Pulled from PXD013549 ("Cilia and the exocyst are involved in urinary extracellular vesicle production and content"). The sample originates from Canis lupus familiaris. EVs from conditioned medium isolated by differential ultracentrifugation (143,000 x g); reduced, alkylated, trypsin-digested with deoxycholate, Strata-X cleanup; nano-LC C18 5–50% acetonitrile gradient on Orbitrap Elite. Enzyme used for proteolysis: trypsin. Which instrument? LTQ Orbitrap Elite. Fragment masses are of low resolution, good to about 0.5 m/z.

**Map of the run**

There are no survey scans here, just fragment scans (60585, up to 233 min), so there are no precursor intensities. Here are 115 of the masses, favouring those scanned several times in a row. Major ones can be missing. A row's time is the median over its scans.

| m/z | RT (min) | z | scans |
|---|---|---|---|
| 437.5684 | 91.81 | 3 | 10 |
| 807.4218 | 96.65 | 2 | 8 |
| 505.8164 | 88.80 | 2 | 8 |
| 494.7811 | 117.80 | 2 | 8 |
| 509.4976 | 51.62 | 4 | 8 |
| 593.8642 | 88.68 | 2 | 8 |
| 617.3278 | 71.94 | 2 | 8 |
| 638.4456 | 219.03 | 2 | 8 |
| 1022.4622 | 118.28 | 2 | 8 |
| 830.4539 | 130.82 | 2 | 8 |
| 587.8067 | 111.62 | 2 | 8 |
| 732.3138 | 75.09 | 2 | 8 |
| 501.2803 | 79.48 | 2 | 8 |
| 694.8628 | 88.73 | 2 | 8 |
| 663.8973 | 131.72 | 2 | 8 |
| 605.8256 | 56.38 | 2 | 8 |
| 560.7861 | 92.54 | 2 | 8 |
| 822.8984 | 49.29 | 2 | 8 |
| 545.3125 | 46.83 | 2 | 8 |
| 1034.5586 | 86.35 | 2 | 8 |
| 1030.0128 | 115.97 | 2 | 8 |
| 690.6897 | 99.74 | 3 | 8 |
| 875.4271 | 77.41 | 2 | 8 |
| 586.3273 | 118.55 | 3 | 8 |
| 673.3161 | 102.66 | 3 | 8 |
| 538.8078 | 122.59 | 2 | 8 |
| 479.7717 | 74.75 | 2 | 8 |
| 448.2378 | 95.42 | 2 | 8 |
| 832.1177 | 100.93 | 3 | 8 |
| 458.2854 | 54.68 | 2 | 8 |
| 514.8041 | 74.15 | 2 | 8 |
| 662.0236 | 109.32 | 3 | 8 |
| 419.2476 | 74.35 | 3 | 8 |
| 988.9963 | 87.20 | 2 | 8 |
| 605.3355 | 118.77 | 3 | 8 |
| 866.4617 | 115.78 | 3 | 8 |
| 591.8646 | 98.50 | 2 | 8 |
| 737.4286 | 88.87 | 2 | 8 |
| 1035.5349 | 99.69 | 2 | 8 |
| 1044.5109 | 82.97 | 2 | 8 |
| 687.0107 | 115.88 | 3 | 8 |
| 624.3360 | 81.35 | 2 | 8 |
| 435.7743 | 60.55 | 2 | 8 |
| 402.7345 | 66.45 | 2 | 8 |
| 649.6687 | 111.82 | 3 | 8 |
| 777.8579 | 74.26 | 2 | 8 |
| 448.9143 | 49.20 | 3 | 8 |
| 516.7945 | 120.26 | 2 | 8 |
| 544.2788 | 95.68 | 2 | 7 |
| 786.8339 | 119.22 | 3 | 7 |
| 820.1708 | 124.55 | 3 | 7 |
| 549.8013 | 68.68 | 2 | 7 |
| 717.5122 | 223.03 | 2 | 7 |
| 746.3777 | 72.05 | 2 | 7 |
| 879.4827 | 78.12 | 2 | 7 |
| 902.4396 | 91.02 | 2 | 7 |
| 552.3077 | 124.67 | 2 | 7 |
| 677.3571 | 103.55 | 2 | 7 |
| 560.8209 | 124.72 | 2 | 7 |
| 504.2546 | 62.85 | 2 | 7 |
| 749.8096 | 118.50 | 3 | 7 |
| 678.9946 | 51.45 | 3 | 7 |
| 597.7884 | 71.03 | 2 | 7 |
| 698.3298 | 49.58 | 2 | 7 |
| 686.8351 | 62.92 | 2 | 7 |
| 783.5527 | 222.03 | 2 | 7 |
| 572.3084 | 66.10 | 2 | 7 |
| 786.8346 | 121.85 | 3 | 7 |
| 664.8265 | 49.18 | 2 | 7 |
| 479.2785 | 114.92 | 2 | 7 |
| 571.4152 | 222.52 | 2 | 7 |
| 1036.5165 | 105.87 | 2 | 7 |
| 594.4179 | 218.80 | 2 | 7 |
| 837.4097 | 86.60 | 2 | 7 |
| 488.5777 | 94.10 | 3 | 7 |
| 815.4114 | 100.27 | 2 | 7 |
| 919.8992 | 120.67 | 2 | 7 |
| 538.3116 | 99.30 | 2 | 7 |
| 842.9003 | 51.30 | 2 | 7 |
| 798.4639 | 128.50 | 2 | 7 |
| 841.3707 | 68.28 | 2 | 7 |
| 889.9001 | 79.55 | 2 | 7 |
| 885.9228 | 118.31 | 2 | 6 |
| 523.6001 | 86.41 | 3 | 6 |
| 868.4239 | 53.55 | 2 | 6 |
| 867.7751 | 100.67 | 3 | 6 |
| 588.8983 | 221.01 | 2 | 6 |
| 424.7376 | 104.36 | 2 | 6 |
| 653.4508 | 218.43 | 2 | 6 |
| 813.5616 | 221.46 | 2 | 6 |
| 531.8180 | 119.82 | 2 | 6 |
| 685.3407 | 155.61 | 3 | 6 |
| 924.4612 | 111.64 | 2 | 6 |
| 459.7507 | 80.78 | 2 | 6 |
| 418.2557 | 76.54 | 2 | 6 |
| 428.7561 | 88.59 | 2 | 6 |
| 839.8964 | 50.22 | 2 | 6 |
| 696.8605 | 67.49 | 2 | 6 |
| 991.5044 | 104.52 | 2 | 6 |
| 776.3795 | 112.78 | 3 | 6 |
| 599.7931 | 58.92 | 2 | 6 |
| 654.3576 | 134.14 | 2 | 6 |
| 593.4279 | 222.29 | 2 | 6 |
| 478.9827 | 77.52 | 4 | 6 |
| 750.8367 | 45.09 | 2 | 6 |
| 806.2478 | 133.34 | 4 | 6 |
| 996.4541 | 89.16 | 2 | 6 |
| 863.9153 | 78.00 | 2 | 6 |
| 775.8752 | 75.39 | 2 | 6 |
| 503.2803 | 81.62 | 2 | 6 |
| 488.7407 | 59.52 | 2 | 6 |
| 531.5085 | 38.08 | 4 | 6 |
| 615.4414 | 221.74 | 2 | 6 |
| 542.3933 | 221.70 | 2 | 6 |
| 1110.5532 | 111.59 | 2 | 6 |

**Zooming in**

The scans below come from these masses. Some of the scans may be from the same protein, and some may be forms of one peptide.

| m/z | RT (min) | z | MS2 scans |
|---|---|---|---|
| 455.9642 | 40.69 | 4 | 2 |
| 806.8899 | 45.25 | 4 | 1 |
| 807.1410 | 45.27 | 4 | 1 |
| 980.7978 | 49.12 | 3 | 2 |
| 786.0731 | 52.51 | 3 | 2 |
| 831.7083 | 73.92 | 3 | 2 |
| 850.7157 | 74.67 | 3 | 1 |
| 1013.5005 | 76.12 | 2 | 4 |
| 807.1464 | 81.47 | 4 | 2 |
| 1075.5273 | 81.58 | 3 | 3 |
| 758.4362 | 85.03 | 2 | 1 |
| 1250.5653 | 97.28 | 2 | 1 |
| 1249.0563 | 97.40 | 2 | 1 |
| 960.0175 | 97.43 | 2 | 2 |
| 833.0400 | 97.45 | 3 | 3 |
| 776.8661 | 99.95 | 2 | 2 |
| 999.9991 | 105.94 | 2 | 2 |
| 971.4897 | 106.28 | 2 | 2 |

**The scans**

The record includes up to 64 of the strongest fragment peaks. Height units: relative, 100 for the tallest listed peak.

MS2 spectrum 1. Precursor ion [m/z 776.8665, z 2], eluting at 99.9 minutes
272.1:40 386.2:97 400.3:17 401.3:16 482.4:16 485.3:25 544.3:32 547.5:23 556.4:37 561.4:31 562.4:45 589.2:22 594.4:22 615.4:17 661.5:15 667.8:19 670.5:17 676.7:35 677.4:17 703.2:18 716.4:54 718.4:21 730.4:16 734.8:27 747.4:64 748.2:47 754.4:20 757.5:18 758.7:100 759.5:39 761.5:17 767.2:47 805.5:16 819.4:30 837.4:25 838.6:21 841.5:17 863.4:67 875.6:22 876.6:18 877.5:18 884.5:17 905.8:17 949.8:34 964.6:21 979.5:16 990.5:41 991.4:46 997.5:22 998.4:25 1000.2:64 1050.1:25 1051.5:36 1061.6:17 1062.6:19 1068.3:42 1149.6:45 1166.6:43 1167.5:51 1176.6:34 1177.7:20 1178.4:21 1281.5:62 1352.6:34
Top candidate: VTWDSTFC[Carbamidomethyl]AVNPR
Confidence: 99%
Protein: Coronin (A0A8C0NZ37)
What each peak is: y2 (272.1), y3 (386.2), y4 (485.3), y5 (556.4), b5 (589.2), y11-H2O++ (667.8), y11++ (676.7), y6 (716.4), y12-H2O++ (718.4), b7 (837.4), y7 (863.4), y8 (964.6), b8 (997.5), y9 (1051.5), b9 (1068.3), y10 (1166.6), b10 (1167.5), b11 (1281.5), y11 (1352.6)

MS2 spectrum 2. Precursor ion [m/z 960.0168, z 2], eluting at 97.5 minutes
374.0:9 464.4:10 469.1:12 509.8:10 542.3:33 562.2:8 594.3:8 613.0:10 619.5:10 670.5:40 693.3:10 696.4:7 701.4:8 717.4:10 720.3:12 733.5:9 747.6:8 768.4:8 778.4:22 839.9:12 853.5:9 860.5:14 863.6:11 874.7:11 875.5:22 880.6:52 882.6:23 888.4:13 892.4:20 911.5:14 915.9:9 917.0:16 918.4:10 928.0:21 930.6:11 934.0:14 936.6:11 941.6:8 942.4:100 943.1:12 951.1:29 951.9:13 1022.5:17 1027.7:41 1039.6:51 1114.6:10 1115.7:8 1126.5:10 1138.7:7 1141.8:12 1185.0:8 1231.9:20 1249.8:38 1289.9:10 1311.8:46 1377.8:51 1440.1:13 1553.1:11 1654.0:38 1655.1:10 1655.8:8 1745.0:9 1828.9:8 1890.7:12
Top candidate: HQTLQGLNFPLQPAAQR
Confidence: 99%
Protein: Twinfilin actin binding protein 2 (A0A8C0TEM0)
What each peak is: y5 (542.3), y6 (670.5), b7 (778.4), y8-NH3 (863.6), b8-NH3 (875.5), y8 (880.6), y16-H2O++ (882.6), b8 (892.4), precursor-H2O++ (951.1), y9 (1027.7), b9 (1039.6), y10 (1141.8), b11 (1249.8), y12 (1311.8), b12 (1377.8), y14 (1553.1), y15 (1654.0), y15 iso1 (1655.1), b16 (1745.0)

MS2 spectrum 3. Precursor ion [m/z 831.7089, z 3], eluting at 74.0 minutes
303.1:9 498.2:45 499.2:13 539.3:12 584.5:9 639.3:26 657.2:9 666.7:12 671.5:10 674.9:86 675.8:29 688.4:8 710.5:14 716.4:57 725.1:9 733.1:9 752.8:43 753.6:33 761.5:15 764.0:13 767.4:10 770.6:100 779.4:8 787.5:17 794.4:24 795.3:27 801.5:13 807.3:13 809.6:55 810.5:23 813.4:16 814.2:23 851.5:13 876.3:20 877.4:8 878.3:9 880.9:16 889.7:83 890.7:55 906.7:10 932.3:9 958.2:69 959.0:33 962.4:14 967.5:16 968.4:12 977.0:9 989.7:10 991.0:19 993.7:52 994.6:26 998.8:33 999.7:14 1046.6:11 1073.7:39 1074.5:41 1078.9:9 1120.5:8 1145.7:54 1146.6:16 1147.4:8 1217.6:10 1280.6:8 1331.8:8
Top candidate: LAYC[Carbamidomethyl]AHC[Carbamidomethyl]LGVPGARPC[Carbamidomethyl]PDYC[Carbamidomethyl]R
Confidence: 99%
Protein: Glypican-1 (GPC1, A0A8P0PP94)
What each peak is: y3 (498.2), y3 iso1 (499.2), y16+++ (639.3), y11++ (674.9), b6 (716.4), y13++ (752.8), b14++ (764.0), y19+++ (770.6), y14++ (809.6), b7 (876.3), b7 iso1 (877.4), y15++ (889.7), y16++ (958.2), y7 (967.5), y7 iso1 (968.4), b18-H2O++ or b8 (989.7), y17++ (993.7), b18++ (998.8), b9 (1046.6), y18++ (1073.7), b10 (1145.7), b10 iso1 (1146.6)

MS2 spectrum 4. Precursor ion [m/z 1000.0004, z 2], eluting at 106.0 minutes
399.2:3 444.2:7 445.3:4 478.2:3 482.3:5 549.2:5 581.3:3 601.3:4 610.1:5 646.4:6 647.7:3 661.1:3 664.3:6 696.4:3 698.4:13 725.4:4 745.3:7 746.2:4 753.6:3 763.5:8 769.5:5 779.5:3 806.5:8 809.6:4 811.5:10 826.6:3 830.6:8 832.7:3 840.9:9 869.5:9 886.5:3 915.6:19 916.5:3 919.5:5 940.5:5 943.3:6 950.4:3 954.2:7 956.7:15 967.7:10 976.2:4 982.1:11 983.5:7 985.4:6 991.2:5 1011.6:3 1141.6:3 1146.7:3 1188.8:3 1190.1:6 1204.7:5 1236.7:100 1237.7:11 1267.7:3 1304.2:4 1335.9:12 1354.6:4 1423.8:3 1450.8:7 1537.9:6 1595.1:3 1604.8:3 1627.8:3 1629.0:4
Top candidate: [Carbamidomethyl]-GFSLSDVPQAEISGEHLR
Confidence: 75%
Protein: Glypican-1 (GPC1, A0A8P0PP94), if the peptide is right
What each peak is: b4-H2O (444.2), b5 (549.2), b6-H2O (646.4), b6 (664.3), y6 (698.4), b7 (763.5), y14++ (769.5), y7 (811.5), y16++ (869.5), y8 (940.5), precursor-H2O++ (991.2), y9 (1011.6), y11 (1236.7), y11 iso1 (1237.7), y12 (1335.9), y13 (1450.8), y14 (1537.9)

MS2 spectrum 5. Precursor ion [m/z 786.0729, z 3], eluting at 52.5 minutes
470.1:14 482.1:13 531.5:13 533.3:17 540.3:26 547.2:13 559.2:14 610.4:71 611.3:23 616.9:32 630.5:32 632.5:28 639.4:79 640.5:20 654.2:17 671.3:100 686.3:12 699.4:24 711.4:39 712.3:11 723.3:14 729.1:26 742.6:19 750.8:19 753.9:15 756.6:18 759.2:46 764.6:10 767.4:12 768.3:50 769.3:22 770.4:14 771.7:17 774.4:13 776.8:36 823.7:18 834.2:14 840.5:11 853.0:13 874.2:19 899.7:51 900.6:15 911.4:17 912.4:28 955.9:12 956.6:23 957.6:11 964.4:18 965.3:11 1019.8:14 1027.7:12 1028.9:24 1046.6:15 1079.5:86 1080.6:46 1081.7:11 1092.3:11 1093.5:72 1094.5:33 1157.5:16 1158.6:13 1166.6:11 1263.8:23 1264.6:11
Top candidate: ATQEELQRHPSPAAETPPLQR
Confidence: 99%
Protein: Epidermal growth factor receptor kinase substrate 8-like protein 1 (A0A8C0LUN3)
What each peak is: y10++ (540.3), b5 (559.2), y5 (610.4), y5 iso1 (611.3), b11-H2O++ (630.5), y12++ (632.5), b11++ (639.4), b6-H2O (654.2), y18+++ (686.3), y6 (711.4), y6 iso1 (712.3), b14++ (759.2), b15++ (823.7), y7 (840.5), b16++ (874.2), y16++ (899.7), y8 (911.4), b8 (956.6), b8 iso1 (957.6), y17++ or y9-H2O (964.4), b19++ (1027.7), y18++ (1028.9), y10 (1079.5), y10 iso1 (1080.6), b9 (1093.5), b9 iso1 (1094.5), y11 (1166.6), y12 (1263.8), y12 iso1 (1264.6)

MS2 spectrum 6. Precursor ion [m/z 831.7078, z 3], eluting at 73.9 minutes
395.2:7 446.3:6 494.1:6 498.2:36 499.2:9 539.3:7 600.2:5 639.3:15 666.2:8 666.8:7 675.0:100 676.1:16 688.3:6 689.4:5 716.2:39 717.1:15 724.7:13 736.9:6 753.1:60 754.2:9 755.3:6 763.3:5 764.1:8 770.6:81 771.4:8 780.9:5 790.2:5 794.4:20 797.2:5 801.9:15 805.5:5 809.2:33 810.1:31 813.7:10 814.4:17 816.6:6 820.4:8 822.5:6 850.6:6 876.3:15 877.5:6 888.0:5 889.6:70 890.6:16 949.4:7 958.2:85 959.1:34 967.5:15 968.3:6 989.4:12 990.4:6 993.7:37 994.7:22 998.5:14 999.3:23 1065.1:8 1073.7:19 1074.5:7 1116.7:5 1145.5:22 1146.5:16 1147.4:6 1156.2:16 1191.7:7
Same precursor as scan 3 and at about the same time. Recurring here: scan 3's y13++, y14++, y15++, y16++, y16+++, y17++, y18++ and y19+++.
Top candidate: LAYC[Carbamidomethyl]AHC[Carbamidomethyl]LGVPGARPC[Carbamidomethyl]PDYC[Carbamidomethyl]R
Confidence: 99%
Protein: Glypican-1 (GPC1, A0A8P0PP94)
What each peak is: y3 (498.2), y3 iso1 (499.2), y16+++ (639.3), y11++ (675.0), a6 (688.3), b6 or y18+++ (716.2), y12++ (724.7), y13++ (753.1), b14++ (764.1), y19+++ (770.6), y14++ (809.2), b7 (876.3), b7 iso1 (877.5), y15++ (889.6), y16++ (958.2), y7 (967.5), y7 iso1 (968.3), b8 (989.4), b8 iso1 (990.4), y17++ (993.7), b18++ (998.5), y18++ (1073.7), b10 (1145.5), b10 iso1 (1146.5)

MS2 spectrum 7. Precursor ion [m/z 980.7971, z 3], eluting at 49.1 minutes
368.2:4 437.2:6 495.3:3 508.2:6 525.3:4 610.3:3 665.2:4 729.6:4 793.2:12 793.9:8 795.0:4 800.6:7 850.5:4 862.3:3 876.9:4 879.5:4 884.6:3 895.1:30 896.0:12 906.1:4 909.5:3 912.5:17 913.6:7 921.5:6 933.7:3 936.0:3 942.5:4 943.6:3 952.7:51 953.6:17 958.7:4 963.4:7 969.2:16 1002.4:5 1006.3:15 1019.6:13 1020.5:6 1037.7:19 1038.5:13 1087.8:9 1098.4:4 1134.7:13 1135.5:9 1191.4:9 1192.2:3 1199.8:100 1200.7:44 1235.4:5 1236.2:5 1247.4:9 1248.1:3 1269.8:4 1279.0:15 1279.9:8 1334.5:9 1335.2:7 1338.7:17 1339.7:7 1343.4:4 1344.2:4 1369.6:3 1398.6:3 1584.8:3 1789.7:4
Top candidate: QQQSAPQVAVN[Deamidated]GHQQPEAEPQQEPEGK
Confidence: 85%
Protein: Epidermal growth factor receptor kinase substrate 8-like protein 1 (A0A8C0LUN3)
What each peak is: b3-NH3 (368.2), b5-H2O (525.3), b15-H2O++ (793.2), y16++ (895.1), b17-H2O++ (906.1), y8 (912.5), y8 iso1 (913.6), b9-NH3 (921.5), y17++ (952.7), b19-H2O++ (1006.3), b10-H2O (1019.6), b10 or y19++ (1037.7), b11-H2O (1134.7), b11-H2O iso1 (1135.5), y22++ (1199.8), y23++ (1235.4), b23-H2O++ (1247.4), y24-H2O++ (1269.8), y24++ (1279.0), y12 (1338.7), y12 iso1 (1339.7), b15-H2O (1584.8)

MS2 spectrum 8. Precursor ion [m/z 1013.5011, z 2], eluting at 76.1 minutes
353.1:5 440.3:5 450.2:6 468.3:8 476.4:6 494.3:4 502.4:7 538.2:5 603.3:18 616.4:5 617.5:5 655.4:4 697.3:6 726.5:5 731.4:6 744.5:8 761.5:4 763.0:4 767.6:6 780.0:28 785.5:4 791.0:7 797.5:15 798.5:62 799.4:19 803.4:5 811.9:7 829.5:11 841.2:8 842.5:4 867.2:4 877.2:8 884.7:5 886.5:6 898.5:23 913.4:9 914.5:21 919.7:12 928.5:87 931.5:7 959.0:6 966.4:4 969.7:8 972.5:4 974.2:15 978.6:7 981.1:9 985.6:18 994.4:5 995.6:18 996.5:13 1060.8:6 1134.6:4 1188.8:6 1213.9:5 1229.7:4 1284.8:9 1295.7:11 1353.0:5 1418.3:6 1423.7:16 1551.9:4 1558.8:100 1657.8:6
Top candidate: VAPTVPC[Carbamidomethyl]LQEEAGAPSGGTGK
Confidence: 90%
Protein: Pleckstrin homology and RhoGEF domain containing G3 (PLEKHG3, A0A8P0T076)
What each peak is: a5 (440.3), b5-H2O (450.2), b5 (468.3), y7 (603.3), a7 (697.3), y9 (731.4), y16++ (780.0), y10-NH3 (785.5), y17++ (829.5), y11-H2O (913.4), y11-NH3 (914.5), y19-H2O++ (919.7), y19++ (928.5), y11 (931.5), b9 (966.4), y13 (1188.8), y14-NH3 (1284.8), b12 (1295.7), b14 (1423.7), y16 (1558.8), y17 (1657.8)

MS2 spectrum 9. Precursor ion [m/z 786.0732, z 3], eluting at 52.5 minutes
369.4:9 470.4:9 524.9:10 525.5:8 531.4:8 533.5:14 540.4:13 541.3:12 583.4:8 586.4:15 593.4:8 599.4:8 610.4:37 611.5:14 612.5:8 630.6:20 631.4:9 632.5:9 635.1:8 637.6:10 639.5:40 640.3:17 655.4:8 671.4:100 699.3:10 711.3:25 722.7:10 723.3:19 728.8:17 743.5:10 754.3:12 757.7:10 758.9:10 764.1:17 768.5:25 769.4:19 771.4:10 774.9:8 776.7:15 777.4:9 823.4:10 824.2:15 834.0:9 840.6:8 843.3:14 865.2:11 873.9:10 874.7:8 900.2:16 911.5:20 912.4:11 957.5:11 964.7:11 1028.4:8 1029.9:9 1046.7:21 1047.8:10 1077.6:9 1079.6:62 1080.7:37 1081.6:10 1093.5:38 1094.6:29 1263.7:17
The same precursor as scan 5 and at about the same time. Recurring here: scan 5's b16++, y5, y7, y8, y10, y10++, y12 and y12++.
Top candidate: ATQEELQRHPSPAAETPPLQR
Confidence: 90%
Protein: Epidermal growth factor receptor kinase substrate 8-like protein 1 (A0A8C0LUN3)
What each peak is: y10++ (540.4), y5-NH3 (593.4), y5 (610.4), y5 iso1 (611.5), y12++ (632.5), b11++ (639.5), b6-NH3 (655.4), b13++ (723.3), b15++ or y7-NH3 (823.4), y7 (840.6), y15++ (843.3), b16++ (873.9), y8 (911.5), y8 iso1 (912.4), y18++ (1028.4), y10 (1079.6), y10 iso1 (1080.7), b9 (1093.5), b9 iso1 (1094.6), y12 (1263.7)

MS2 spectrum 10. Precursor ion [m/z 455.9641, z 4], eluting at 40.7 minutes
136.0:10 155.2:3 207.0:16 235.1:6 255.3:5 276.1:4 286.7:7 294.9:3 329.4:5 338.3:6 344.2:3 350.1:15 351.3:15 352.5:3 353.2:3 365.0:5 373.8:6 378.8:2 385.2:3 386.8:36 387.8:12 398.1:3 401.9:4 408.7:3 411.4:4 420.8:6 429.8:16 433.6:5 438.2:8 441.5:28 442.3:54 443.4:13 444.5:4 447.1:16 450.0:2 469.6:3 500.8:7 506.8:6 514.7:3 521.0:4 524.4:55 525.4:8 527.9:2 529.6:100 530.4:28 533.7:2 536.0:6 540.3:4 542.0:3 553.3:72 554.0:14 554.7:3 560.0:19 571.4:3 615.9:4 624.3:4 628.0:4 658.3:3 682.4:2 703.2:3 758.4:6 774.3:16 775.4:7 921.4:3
Top candidate: YASHDEAFQAEGSRPR
Confidence: 99%
Protein: Pleckstrin homology and RhoGEF domain containing G3 (PLEKHG3, A0A8P0T076)
What each peak is: immonium Y (136.0), a2 (207.0), b2 (235.1), y9+++ (350.1), y6++ (351.3), y7++ (386.8), y9++ (524.4), y14+++ (529.6), y15+++ (553.3), y10++ (560.0), y11++ (624.3), b6 (703.2), b7 (774.3), b8 (921.4)

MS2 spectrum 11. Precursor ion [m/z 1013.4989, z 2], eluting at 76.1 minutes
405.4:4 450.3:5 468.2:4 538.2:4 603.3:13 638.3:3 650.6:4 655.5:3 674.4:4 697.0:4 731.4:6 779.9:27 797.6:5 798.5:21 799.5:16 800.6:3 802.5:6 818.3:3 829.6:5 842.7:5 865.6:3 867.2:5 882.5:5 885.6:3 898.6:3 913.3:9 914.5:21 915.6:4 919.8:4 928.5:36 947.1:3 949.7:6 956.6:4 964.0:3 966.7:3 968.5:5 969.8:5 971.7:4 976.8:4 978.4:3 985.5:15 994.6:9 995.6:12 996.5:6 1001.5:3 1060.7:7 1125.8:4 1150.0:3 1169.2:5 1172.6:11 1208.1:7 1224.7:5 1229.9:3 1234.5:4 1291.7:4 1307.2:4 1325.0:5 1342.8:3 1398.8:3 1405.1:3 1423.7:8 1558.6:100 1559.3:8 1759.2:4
Same precursor as scan 8 and at about the same time. Recurring here: that scan's b9, b14, y7, y9, y16, y16++, y17++ and y19++.
Top candidate: VAPTVPC[Carbamidomethyl]LQEEAGAPSGGTGK
Confidence: 99%
Protein: Pleckstrin homology and RhoGEF domain containing G3 (PLEKHG3, A0A8P0T076)
What each peak is: b5-H2O (450.3), b5 (468.2), y7 (603.3), y8 (674.4), y9 (731.4), y16++ (779.9), y10 (802.5), y17++ (829.6), y11-H2O (913.3), y11-NH3 (914.5), y11-NH3 iso1 (915.6), y19++ (928.5), b9-NH3 (949.7), y20++ (964.0), b9 (966.7), y12 (1060.7), b11 (1224.7), b14 (1423.7), y16 (1558.6)

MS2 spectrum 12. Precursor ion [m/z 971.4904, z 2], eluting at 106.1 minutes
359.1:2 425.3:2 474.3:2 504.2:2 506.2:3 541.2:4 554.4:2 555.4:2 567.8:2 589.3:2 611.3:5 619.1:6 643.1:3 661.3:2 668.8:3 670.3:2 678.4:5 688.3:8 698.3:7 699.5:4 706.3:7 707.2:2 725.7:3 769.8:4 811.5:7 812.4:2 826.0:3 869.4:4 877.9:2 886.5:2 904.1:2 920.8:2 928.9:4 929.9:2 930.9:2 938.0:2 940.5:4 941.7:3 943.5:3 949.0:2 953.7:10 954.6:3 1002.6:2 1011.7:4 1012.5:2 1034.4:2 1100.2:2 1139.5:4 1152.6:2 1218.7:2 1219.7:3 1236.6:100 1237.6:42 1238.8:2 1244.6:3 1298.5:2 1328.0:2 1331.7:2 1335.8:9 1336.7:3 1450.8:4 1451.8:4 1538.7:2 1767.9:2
Top candidate: GFSLSDVPQAEISGEHLR
Confidence: 99%
Protein: Glypican-1 (GPC1, A0A8P0PP94)
What each peak is: y3 (425.3), y9++ (506.2), y4 (554.4), b6-H2O (589.3), y5 (611.3), a7 (678.4), b7-H2O (688.3), y6 (698.3), y6 iso1 (699.5), b7 (706.3), b7 iso1 (707.2), y7 (811.5), y7 iso1 (812.4), y15++ (826.0), y16++ (869.4), y8 (940.5), b10 (1002.6), y10 (1139.5), y11-H2O (1218.7), y11-NH3 (1219.7), y11 (1236.6), y11 iso1 (1237.6), b12 (1244.6), b13 (1331.7), y12 (1335.8), y12 iso1 (1336.7), y13 (1450.8), y13 iso1 (1451.8), b17 (1767.9)

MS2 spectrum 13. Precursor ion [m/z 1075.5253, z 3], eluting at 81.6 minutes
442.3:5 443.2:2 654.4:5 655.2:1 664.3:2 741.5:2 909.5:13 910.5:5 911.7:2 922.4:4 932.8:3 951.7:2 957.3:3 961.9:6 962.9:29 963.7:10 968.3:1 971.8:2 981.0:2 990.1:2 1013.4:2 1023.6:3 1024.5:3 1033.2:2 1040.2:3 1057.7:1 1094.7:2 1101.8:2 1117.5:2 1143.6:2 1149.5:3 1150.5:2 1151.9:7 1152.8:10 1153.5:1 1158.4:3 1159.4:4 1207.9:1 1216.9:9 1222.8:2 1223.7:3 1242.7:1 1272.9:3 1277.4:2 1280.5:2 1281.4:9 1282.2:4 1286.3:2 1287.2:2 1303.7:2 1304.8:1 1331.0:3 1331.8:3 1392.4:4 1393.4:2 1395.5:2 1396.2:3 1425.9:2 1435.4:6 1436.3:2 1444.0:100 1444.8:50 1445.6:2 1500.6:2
Top candidate: AGPIPEVEEPQRPGQEGTSGNANPASPDLGPR
Confidence: 90%
Protein: Epidermal growth factor receptor kinase substrate 8-like protein 1 (A0A8C0LUN3)
What each peak is: y4 (442.3), y4 iso1 (443.2), y6 (654.4), y6 iso1 (655.2), b7 (664.3), y9 (909.5), y9 iso1 (910.5), b9 (922.4), y28+++ (962.9), y10 (1023.6), b22++ (1101.8), b23-H2O++ (1149.5), y24++ (1216.9), y25++ (1281.4), b26++ (1286.3), b12 (1303.7), b12 iso1 (1304.8), y28++ (1444.0)

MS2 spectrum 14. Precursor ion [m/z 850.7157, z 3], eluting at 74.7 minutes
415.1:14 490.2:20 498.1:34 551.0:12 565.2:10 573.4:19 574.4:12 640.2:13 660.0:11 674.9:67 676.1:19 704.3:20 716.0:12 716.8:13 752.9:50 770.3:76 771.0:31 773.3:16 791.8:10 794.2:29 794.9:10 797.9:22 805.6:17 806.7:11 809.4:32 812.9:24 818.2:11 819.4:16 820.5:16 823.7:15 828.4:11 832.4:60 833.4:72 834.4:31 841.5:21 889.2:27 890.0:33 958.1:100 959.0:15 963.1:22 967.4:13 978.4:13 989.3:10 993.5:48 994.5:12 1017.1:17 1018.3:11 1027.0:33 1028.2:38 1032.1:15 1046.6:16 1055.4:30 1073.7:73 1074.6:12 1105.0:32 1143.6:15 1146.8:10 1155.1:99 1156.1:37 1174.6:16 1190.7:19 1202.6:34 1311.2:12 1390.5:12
Relative to scan 3, this peptide measures about 57.02 Da heavier. The peaks in common include scan 3's y7, y11++, y13++, y14++, y16++, y17++, y18++ and y19+++. Shifted by that mass, divided by the ion's charge: that scan's b6 to 773.3, b10 to 1202.6, b18++ to 1027.0.
Top candidate: [Carbamidomethyl]-LAYC[Carbamidomethyl]AHC[Carbamidomethyl]LGVPGARPC[Carbamidomethyl]PDYC[Carbamidomethyl]R
Confidence: 85%
Protein: Glypican-1 (GPC1, A0A8P0PP94)
What each peak is: y3 (498.1), b4 (565.2), y11++ (674.9), y13++ (752.9), y19+++ (770.3), b6 (773.3), y20+++ (794.2), y14++ (809.4), y16++ (958.1), y7 (967.4), y17++ (993.5), b18++ (1027.0), b8 (1046.6), y18++ (1073.7), y19++ (1155.1), y20++ (1190.7), b10 (1202.6)

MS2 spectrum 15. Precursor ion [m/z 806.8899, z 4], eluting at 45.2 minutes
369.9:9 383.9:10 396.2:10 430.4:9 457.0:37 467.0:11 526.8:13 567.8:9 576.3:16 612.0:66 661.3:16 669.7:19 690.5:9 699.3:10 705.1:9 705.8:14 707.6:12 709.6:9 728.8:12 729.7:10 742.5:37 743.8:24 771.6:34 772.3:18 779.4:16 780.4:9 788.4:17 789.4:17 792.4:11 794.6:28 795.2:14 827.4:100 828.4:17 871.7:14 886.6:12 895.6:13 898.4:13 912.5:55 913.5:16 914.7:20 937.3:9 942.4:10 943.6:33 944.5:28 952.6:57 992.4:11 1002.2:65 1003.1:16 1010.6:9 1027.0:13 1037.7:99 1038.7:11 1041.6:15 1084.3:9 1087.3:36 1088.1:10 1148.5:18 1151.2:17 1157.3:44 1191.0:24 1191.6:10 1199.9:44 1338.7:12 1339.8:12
Relative to scan 7, this peptide measures about 284.16 Da heavier. Recurring here: that scan's y8, y12, y17++ and y22++.
Top candidate: QRQQQSAPQVAVN[Deamidated]GHQQPEAEPQQEPEGK
Confidence: 90%
Protein: Epidermal growth factor receptor kinase substrate 8-like protein 1 (A0A8C0LUN3)
What each peak is: b3-NH3 (396.2), y4 (430.4), y8++ (457.0), b9++ (526.8), b10++ (576.3), b11++ (612.0), b7 (827.4), b7 iso1 (828.4), y8 (912.5), y8 iso1 (913.5), y17-H2O++ or b17++ (943.6), y17++ (952.6), b18++ (992.4), y18++ (1002.2), y19++ (1037.7), y9 (1041.6), y20++ (1087.3), y21++ (1151.2), b21++ (1157.3), y22++ (1199.9), y12 (1338.7), y12 iso1 (1339.8)

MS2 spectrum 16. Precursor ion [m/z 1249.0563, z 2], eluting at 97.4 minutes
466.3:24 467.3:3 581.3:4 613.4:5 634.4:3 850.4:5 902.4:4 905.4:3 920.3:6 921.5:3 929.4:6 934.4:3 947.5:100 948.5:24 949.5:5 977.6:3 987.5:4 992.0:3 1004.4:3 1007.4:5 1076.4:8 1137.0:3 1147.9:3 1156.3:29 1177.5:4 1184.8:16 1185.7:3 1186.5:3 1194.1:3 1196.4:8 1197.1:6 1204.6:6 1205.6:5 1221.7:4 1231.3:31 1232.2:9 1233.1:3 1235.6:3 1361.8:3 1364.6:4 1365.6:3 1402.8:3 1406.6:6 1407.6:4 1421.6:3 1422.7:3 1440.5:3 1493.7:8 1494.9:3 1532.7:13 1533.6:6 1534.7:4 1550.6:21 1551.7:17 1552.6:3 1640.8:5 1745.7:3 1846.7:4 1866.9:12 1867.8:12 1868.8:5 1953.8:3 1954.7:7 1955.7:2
Top candidate: EGPPYSPEFSSGWEPPATDPHGR
Confidence: 99%
Protein: Epidermal growth factor receptor kinase substrate 8-like protein 1 (A0A8C0LUN3)
What each peak is: y4 (466.3), y4 iso1 (467.3), y5 (581.3), b6-H2O (613.4), y8 (850.4), y9-H2O (929.4), y9 (947.5), y9 iso1 (948.5), y18++ (977.6), b9 (1004.4), y10 (1076.4), y21++ (1156.3), y22++ (1184.8), b12 (1235.6), y13 (1406.6), y13 iso1 (1407.6), b13 (1421.6), b13 iso1 (1422.7), y14 (1493.7), y14 iso1 (1494.9), b14-H2O (1532.7), b14 (1550.6), b14 iso1 (1551.7), y15 (1640.8), y17 (1866.9), y17 iso1 (1867.8), y18 (1953.8)

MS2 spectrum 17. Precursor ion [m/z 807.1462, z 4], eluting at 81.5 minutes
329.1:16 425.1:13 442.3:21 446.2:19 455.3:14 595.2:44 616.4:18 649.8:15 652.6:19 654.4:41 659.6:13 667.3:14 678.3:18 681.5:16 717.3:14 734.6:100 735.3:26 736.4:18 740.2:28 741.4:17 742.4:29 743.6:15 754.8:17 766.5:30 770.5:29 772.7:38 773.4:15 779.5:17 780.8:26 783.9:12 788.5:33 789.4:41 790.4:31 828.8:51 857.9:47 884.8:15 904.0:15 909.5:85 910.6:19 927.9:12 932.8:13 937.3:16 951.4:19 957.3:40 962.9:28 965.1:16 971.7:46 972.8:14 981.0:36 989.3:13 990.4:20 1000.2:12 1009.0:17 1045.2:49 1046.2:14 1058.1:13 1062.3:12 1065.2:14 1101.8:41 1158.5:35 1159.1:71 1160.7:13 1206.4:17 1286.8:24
Top candidate: AGPIPEVEEPQRPGQEGTSGNANPASPDLGPR selected as M+1
Confidence: 85%
Protein: Epidermal growth factor receptor kinase substrate 8-like protein 1 (A0A8C0LUN3)
What each peak is: y3 (329.1), y4 (442.3), y9++ (455.3), b12++ (652.6), y6 (654.4), y7 (741.4), b16++ (857.9), y18++ (884.8), y9 (909.5), y9 iso1 (910.6), b18++ (937.3), b19-H2O++ (971.7), b20-H2O++ (1000.2), b20++ (1009.0), b22++ (1101.8), b23++ (1158.5)

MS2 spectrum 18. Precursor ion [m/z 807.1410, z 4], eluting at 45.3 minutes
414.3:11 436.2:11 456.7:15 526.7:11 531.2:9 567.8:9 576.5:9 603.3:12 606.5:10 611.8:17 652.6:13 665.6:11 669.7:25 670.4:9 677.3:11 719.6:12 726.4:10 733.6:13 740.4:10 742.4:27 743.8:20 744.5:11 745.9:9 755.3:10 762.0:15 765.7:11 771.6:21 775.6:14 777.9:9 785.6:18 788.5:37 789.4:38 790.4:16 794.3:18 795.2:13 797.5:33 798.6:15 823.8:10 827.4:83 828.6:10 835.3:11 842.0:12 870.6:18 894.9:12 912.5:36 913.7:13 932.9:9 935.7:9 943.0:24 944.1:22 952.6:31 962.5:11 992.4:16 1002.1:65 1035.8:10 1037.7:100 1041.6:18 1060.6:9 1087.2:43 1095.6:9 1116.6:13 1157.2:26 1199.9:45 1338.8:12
Top candidate: QRQQQSAPQVAVN[Deamidated]GHQQPEAEPQQEPEGK selected as M+1
Confidence: 85%
Protein: Epidermal growth factor receptor kinase substrate 8-like protein 1 (A0A8C0LUN3)
What each peak is: b7++ (414.3), b10++ (576.5), b7 (827.4), b7 iso1 (828.6), y16++ (894.9), y8 (912.5), y17++ (952.6), y18++ (1002.1), y19++ (1037.7), y9 (1041.6), y20++ (1087.2), b21++ (1157.2), y22++ (1199.9), y12 (1338.8)

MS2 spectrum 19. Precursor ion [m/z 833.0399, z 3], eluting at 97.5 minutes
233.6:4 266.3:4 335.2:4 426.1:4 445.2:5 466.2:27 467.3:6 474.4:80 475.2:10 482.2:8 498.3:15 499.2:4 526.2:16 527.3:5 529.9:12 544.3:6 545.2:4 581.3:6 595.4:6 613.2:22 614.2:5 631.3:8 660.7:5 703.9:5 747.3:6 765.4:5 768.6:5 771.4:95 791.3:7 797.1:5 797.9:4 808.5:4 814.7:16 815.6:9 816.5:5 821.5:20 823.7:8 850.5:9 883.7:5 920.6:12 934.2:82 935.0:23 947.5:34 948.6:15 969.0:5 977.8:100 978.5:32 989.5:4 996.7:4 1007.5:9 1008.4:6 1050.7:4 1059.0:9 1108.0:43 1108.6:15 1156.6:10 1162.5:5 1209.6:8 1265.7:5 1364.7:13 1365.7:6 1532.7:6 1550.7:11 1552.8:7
Same neutral mass as scan 16, at another charge and at about the same time. The peaks in common include that scan's b14, y4, y5, y8, y9 and y18++.
Top candidate: EGPPYSPEFSSGWEPPATDPHGR
Confidence: 99%
Protein: Epidermal growth factor receptor kinase substrate 8-like protein 1 (A0A8C0LUN3)
What each peak is: y4++ (233.6), b3-H2O (266.3), y4 (466.2), y4 iso1 (467.3), y9++ (474.4), b5-H2O (526.2), b5-H2O iso1 (527.3), b5 (544.3), y5 (581.3), b6-H2O (613.2), b6-H2O iso1 (614.2), b6 (631.3), y13++ (703.9), y14++ (747.3), y21+++ (771.4), y8 (850.5), y17++ (934.2), y9 (947.5), y9 iso1 (948.6), y18++ (977.8), b19-H2O++ (1007.5), y19++ (1059.0), y20++ (1108.0), b14-H2O (1532.7), b14 (1550.7)

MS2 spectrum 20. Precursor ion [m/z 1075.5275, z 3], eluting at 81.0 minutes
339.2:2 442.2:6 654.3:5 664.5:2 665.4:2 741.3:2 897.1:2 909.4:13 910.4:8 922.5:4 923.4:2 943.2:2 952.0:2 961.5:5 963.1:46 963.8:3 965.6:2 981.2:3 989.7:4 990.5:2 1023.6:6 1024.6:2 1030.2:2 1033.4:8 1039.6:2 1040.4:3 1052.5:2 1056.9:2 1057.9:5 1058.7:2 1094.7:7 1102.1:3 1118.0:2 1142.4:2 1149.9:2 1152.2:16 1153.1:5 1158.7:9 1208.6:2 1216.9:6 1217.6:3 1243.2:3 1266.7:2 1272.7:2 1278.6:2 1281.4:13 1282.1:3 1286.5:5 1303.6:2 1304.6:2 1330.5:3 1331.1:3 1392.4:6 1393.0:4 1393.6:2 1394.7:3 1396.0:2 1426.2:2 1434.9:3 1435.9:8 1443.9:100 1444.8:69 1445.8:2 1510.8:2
The same precursor as scan 13. Shared peaks include scan 13's b12, y4, y6, y9, y10, y25++, y28++ and y28+++.
Top candidate: AGPIPEVEEPQRPGQEGTSGNANPASPDLGPR
Confidence: 99%
Protein: Epidermal growth factor receptor kinase substrate 8-like protein 1 (A0A8C0LUN3)
What each peak is: b4 (339.2), y4 (442.2), y6 (654.3), b7 (664.5), y7 (741.3), y9 (909.4), y9 iso1 (910.4), b9 (922.5), b9 iso1 (923.4), y20++ (961.5), y28+++ (963.1), y10 (1023.6), y10 iso1 (1024.6), y21++ (1039.6), y23++ (1152.2), b23++ (1158.7), y12 (1208.6), y25++ (1281.4), b12 (1303.6), y26++ (1331.1), b28++ (1392.4), y28++ (1443.9), y16 (1510.8)

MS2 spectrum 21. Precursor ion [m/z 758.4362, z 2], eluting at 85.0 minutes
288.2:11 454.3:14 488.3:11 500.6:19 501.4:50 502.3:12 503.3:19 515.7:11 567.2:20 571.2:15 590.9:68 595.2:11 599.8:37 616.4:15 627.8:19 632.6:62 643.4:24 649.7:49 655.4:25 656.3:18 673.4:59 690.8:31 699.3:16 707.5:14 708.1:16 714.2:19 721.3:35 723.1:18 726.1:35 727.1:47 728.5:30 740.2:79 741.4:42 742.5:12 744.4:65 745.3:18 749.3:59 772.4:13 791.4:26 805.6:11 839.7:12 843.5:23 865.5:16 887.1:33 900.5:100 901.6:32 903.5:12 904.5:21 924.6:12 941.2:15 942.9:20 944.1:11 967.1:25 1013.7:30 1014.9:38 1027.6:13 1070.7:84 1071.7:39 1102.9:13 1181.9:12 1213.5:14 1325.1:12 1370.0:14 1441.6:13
Top candidate: AFVQGLGVAGDVVRK
Confidence: 99%
Protein: Glypican-1 (GPC1, A0A8P0PP94)
What each peak is: y4 (501.4), y4 iso1 (502.3), b5 (503.3), y12++ (599.8), y5 or b6 (616.4), y13++ (649.7), b7-H2O or y6-H2O (655.4), y6 or b7 (673.4), y14++ (723.1), y7 (744.4), y7 iso1 (745.3), precursor-H2O++ (749.3), b8 (772.4), y8 or b9 (843.5), y9 (900.5), y9 iso1 (901.6), y10 (1013.7), y11 (1070.7), y11 iso1 (1071.7)

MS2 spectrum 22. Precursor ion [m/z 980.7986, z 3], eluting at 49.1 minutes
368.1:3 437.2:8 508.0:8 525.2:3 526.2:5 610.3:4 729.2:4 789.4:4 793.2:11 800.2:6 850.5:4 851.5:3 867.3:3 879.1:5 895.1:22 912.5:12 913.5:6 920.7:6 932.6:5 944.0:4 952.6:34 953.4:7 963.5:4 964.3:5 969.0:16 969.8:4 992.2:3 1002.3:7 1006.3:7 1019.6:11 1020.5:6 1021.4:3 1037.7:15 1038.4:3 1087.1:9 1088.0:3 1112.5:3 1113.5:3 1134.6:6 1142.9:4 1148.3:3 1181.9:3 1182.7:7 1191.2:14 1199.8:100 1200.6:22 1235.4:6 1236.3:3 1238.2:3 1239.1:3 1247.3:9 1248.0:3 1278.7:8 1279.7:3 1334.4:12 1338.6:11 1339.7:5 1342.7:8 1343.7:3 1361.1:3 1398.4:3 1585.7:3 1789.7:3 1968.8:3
The same precursor as scan 7 and at about the same time. The peaks in common include scan 7's y8, y12, y16++, y17++, y22++, y23++ and y24++.
Top candidate: QQQSAPQVAVN[Deamidated]GHQQPEAEPQQEPEGK
Confidence: 80%
Also possible: QQQSAPQVAVNGHQQ[Deamidated]PEAEPQQEPEGK (5%); QQQSAPQVAVNGHQ[Deamidated]QPEAEPQQEPEGK (5%)
The peaks do not settle the modification site.
Protein: Epidermal growth factor receptor kinase substrate 8-like protein 1 (A0A8C0LUN3)
What each peak is, assuming the first: b3-NH3 (368.1), b5-H2O (525.2), b5-NH3 (526.2), b15-H2O++ or b15-NH3++ (793.2), b8 (867.3), y16++ (895.1), y8 (912.5), y8 iso1 (913.5), y17++ (952.6), y18++ (1002.3), b10-H2O (1019.6), y19++ or b10 (1037.7), y20++ (1087.1), y10 (1112.5), y10 iso1 (1113.5), b11-H2O (1134.6), b22-H2O++ (1182.7), y22++ (1199.8), y23++ (1235.4), b23-H2O++ (1247.3), y24++ (1278.7), y12 (1338.6), y12 iso1 (1339.7), y25++ (1342.7)

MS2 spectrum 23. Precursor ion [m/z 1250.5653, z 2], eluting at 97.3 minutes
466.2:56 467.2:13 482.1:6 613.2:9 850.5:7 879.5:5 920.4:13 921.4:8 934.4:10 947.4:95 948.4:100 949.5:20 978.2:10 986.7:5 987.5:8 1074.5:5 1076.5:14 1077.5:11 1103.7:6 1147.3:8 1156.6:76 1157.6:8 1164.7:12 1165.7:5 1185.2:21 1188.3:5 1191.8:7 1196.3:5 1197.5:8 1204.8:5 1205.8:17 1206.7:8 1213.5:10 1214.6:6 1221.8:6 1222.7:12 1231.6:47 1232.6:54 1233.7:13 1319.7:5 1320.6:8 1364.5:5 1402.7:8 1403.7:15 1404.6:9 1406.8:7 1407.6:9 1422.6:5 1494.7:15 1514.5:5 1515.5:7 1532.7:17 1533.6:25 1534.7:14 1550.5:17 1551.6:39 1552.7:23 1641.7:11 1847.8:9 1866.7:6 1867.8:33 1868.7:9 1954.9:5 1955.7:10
Top candidate: EGPPYSPEFSSGWEPPATDPHGR selected as M+3
Confidence: 90%
Protein: Epidermal growth factor receptor kinase substrate 8-like protein 1 (A0A8C0LUN3)
What each peak is: y4 (466.2), y4 iso1 (467.2), b6-H2O (613.2), y8 (850.5), y17++ (934.4), y9 (947.4), y10 (1076.5), y10 iso1 (1077.5), y12 (1319.7), b13-H2O (1403.7), b13-H2O iso1 (1404.6), y13 (1406.8), b14-H2O (1532.7), b14 (1550.5), y17 (1866.7)

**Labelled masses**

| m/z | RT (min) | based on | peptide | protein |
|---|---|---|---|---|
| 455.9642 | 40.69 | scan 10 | YASHDEAFQAEGSRPR | PLEKHG3 |
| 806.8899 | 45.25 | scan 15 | QRQQQSAPQVAVN[Deamidated]GHQQPEAEPQQEPEGK | Epidermal growth factor receptor kinase substrate 8-like protein 1 (A0A8C0LUN3) |
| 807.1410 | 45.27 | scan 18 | QRQQQSAPQVAVN[Deamidated]GHQQPEAEPQQEPEGK selected as M+1 | Epidermal growth factor receptor kinase substrate 8-like protein 1 (A0A8C0LUN3) |
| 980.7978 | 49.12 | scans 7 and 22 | QQQSAPQVAVN[Deamidated]GHQQPEAEPQQEPEGK | Epidermal growth factor receptor kinase substrate 8-like protein 1 (A0A8C0LUN3) |
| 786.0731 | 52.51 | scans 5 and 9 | ATQEELQRHPSPAAETPPLQR | Epidermal growth factor receptor kinase substrate 8-like protein 1 (A0A8C0LUN3) |
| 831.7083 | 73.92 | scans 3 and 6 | LAYC[Carbamidomethyl]AHC[Carbamidomethyl]LGVPGARPC[Carbamidomethyl]PDYC[Carbamidomethyl]R | GPC1 |
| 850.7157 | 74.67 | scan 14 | [Carbamidomethyl]-LAYC[Carbamidomethyl]AHC[Carbamidomethyl]LGVPGARPC[Carbamidomethyl]PDYC[Carbamidomethyl]R | GPC1 |
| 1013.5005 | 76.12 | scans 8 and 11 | VAPTVPC[Carbamidomethyl]LQEEAGAPSGGTGK | PLEKHG3 |
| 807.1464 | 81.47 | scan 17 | AGPIPEVEEPQRPGQEGTSGNANPASPDLGPR selected as M+1 | Epidermal growth factor receptor kinase substrate 8-like protein 1 (A0A8C0LUN3) |
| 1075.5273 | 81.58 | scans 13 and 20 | AGPIPEVEEPQRPGQEGTSGNANPASPDLGPR | Epidermal growth factor receptor kinase substrate 8-like protein 1 (A0A8C0LUN3) |
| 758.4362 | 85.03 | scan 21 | AFVQGLGVAGDVVRK | GPC1 |
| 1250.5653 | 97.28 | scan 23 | EGPPYSPEFSSGWEPPATDPHGR selected as M+3 | Epidermal growth factor receptor kinase substrate 8-like protein 1 (A0A8C0LUN3) |
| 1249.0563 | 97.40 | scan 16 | EGPPYSPEFSSGWEPPATDPHGR | Epidermal growth factor receptor kinase substrate 8-like protein 1 (A0A8C0LUN3) |
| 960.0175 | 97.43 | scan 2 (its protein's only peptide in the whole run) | HQTLQGLNFPLQPAAQR | Twinfilin actin binding protein 2 (A0A8C0TEM0) (rests on one peptide) |
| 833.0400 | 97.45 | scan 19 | EGPPYSPEFSSGWEPPATDPHGR | Epidermal growth factor receptor kinase substrate 8-like protein 1 (A0A8C0LUN3) |
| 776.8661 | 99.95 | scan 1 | VTWDSTFC[Carbamidomethyl]AVNPR | Coronin (A0A8C0NZ37) |
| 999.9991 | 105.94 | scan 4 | [Carbamidomethyl]-GFSLSDVPQAEISGEHLR (uncertain) | GPC1, if the peptide is right |
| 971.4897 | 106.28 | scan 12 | GFSLSDVPQAEISGEHLR | GPC1 |

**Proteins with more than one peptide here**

- Scans 3, 6, 12, 14 and 21: 3 peptides of Glypican-1 (GPC1, A0A8P0PP94). These scans cover residues 43-60, 222-236 and 253-273 of its 664 residues. Scan 4 may belong here too.
- Scans 5, 7, 9, 13, 15, 16, 17, 18, 19, 20, 22 and 23: 5 peptides of Epidermal growth factor receptor kinase substrate 8-like protein 1 (A0A8C0LUN3). These scans cover residues 172-192, 212-243, 413-435 and 450-478 of its 731 residues.
- Scans 8, 10 and 11: 2 peptides of Pleckstrin homology and RhoGEF domain containing G3 (PLEKHG3, A0A8P0T076). These scans cover residues 1132-1152 and 1225-1240 of its 1394 residues.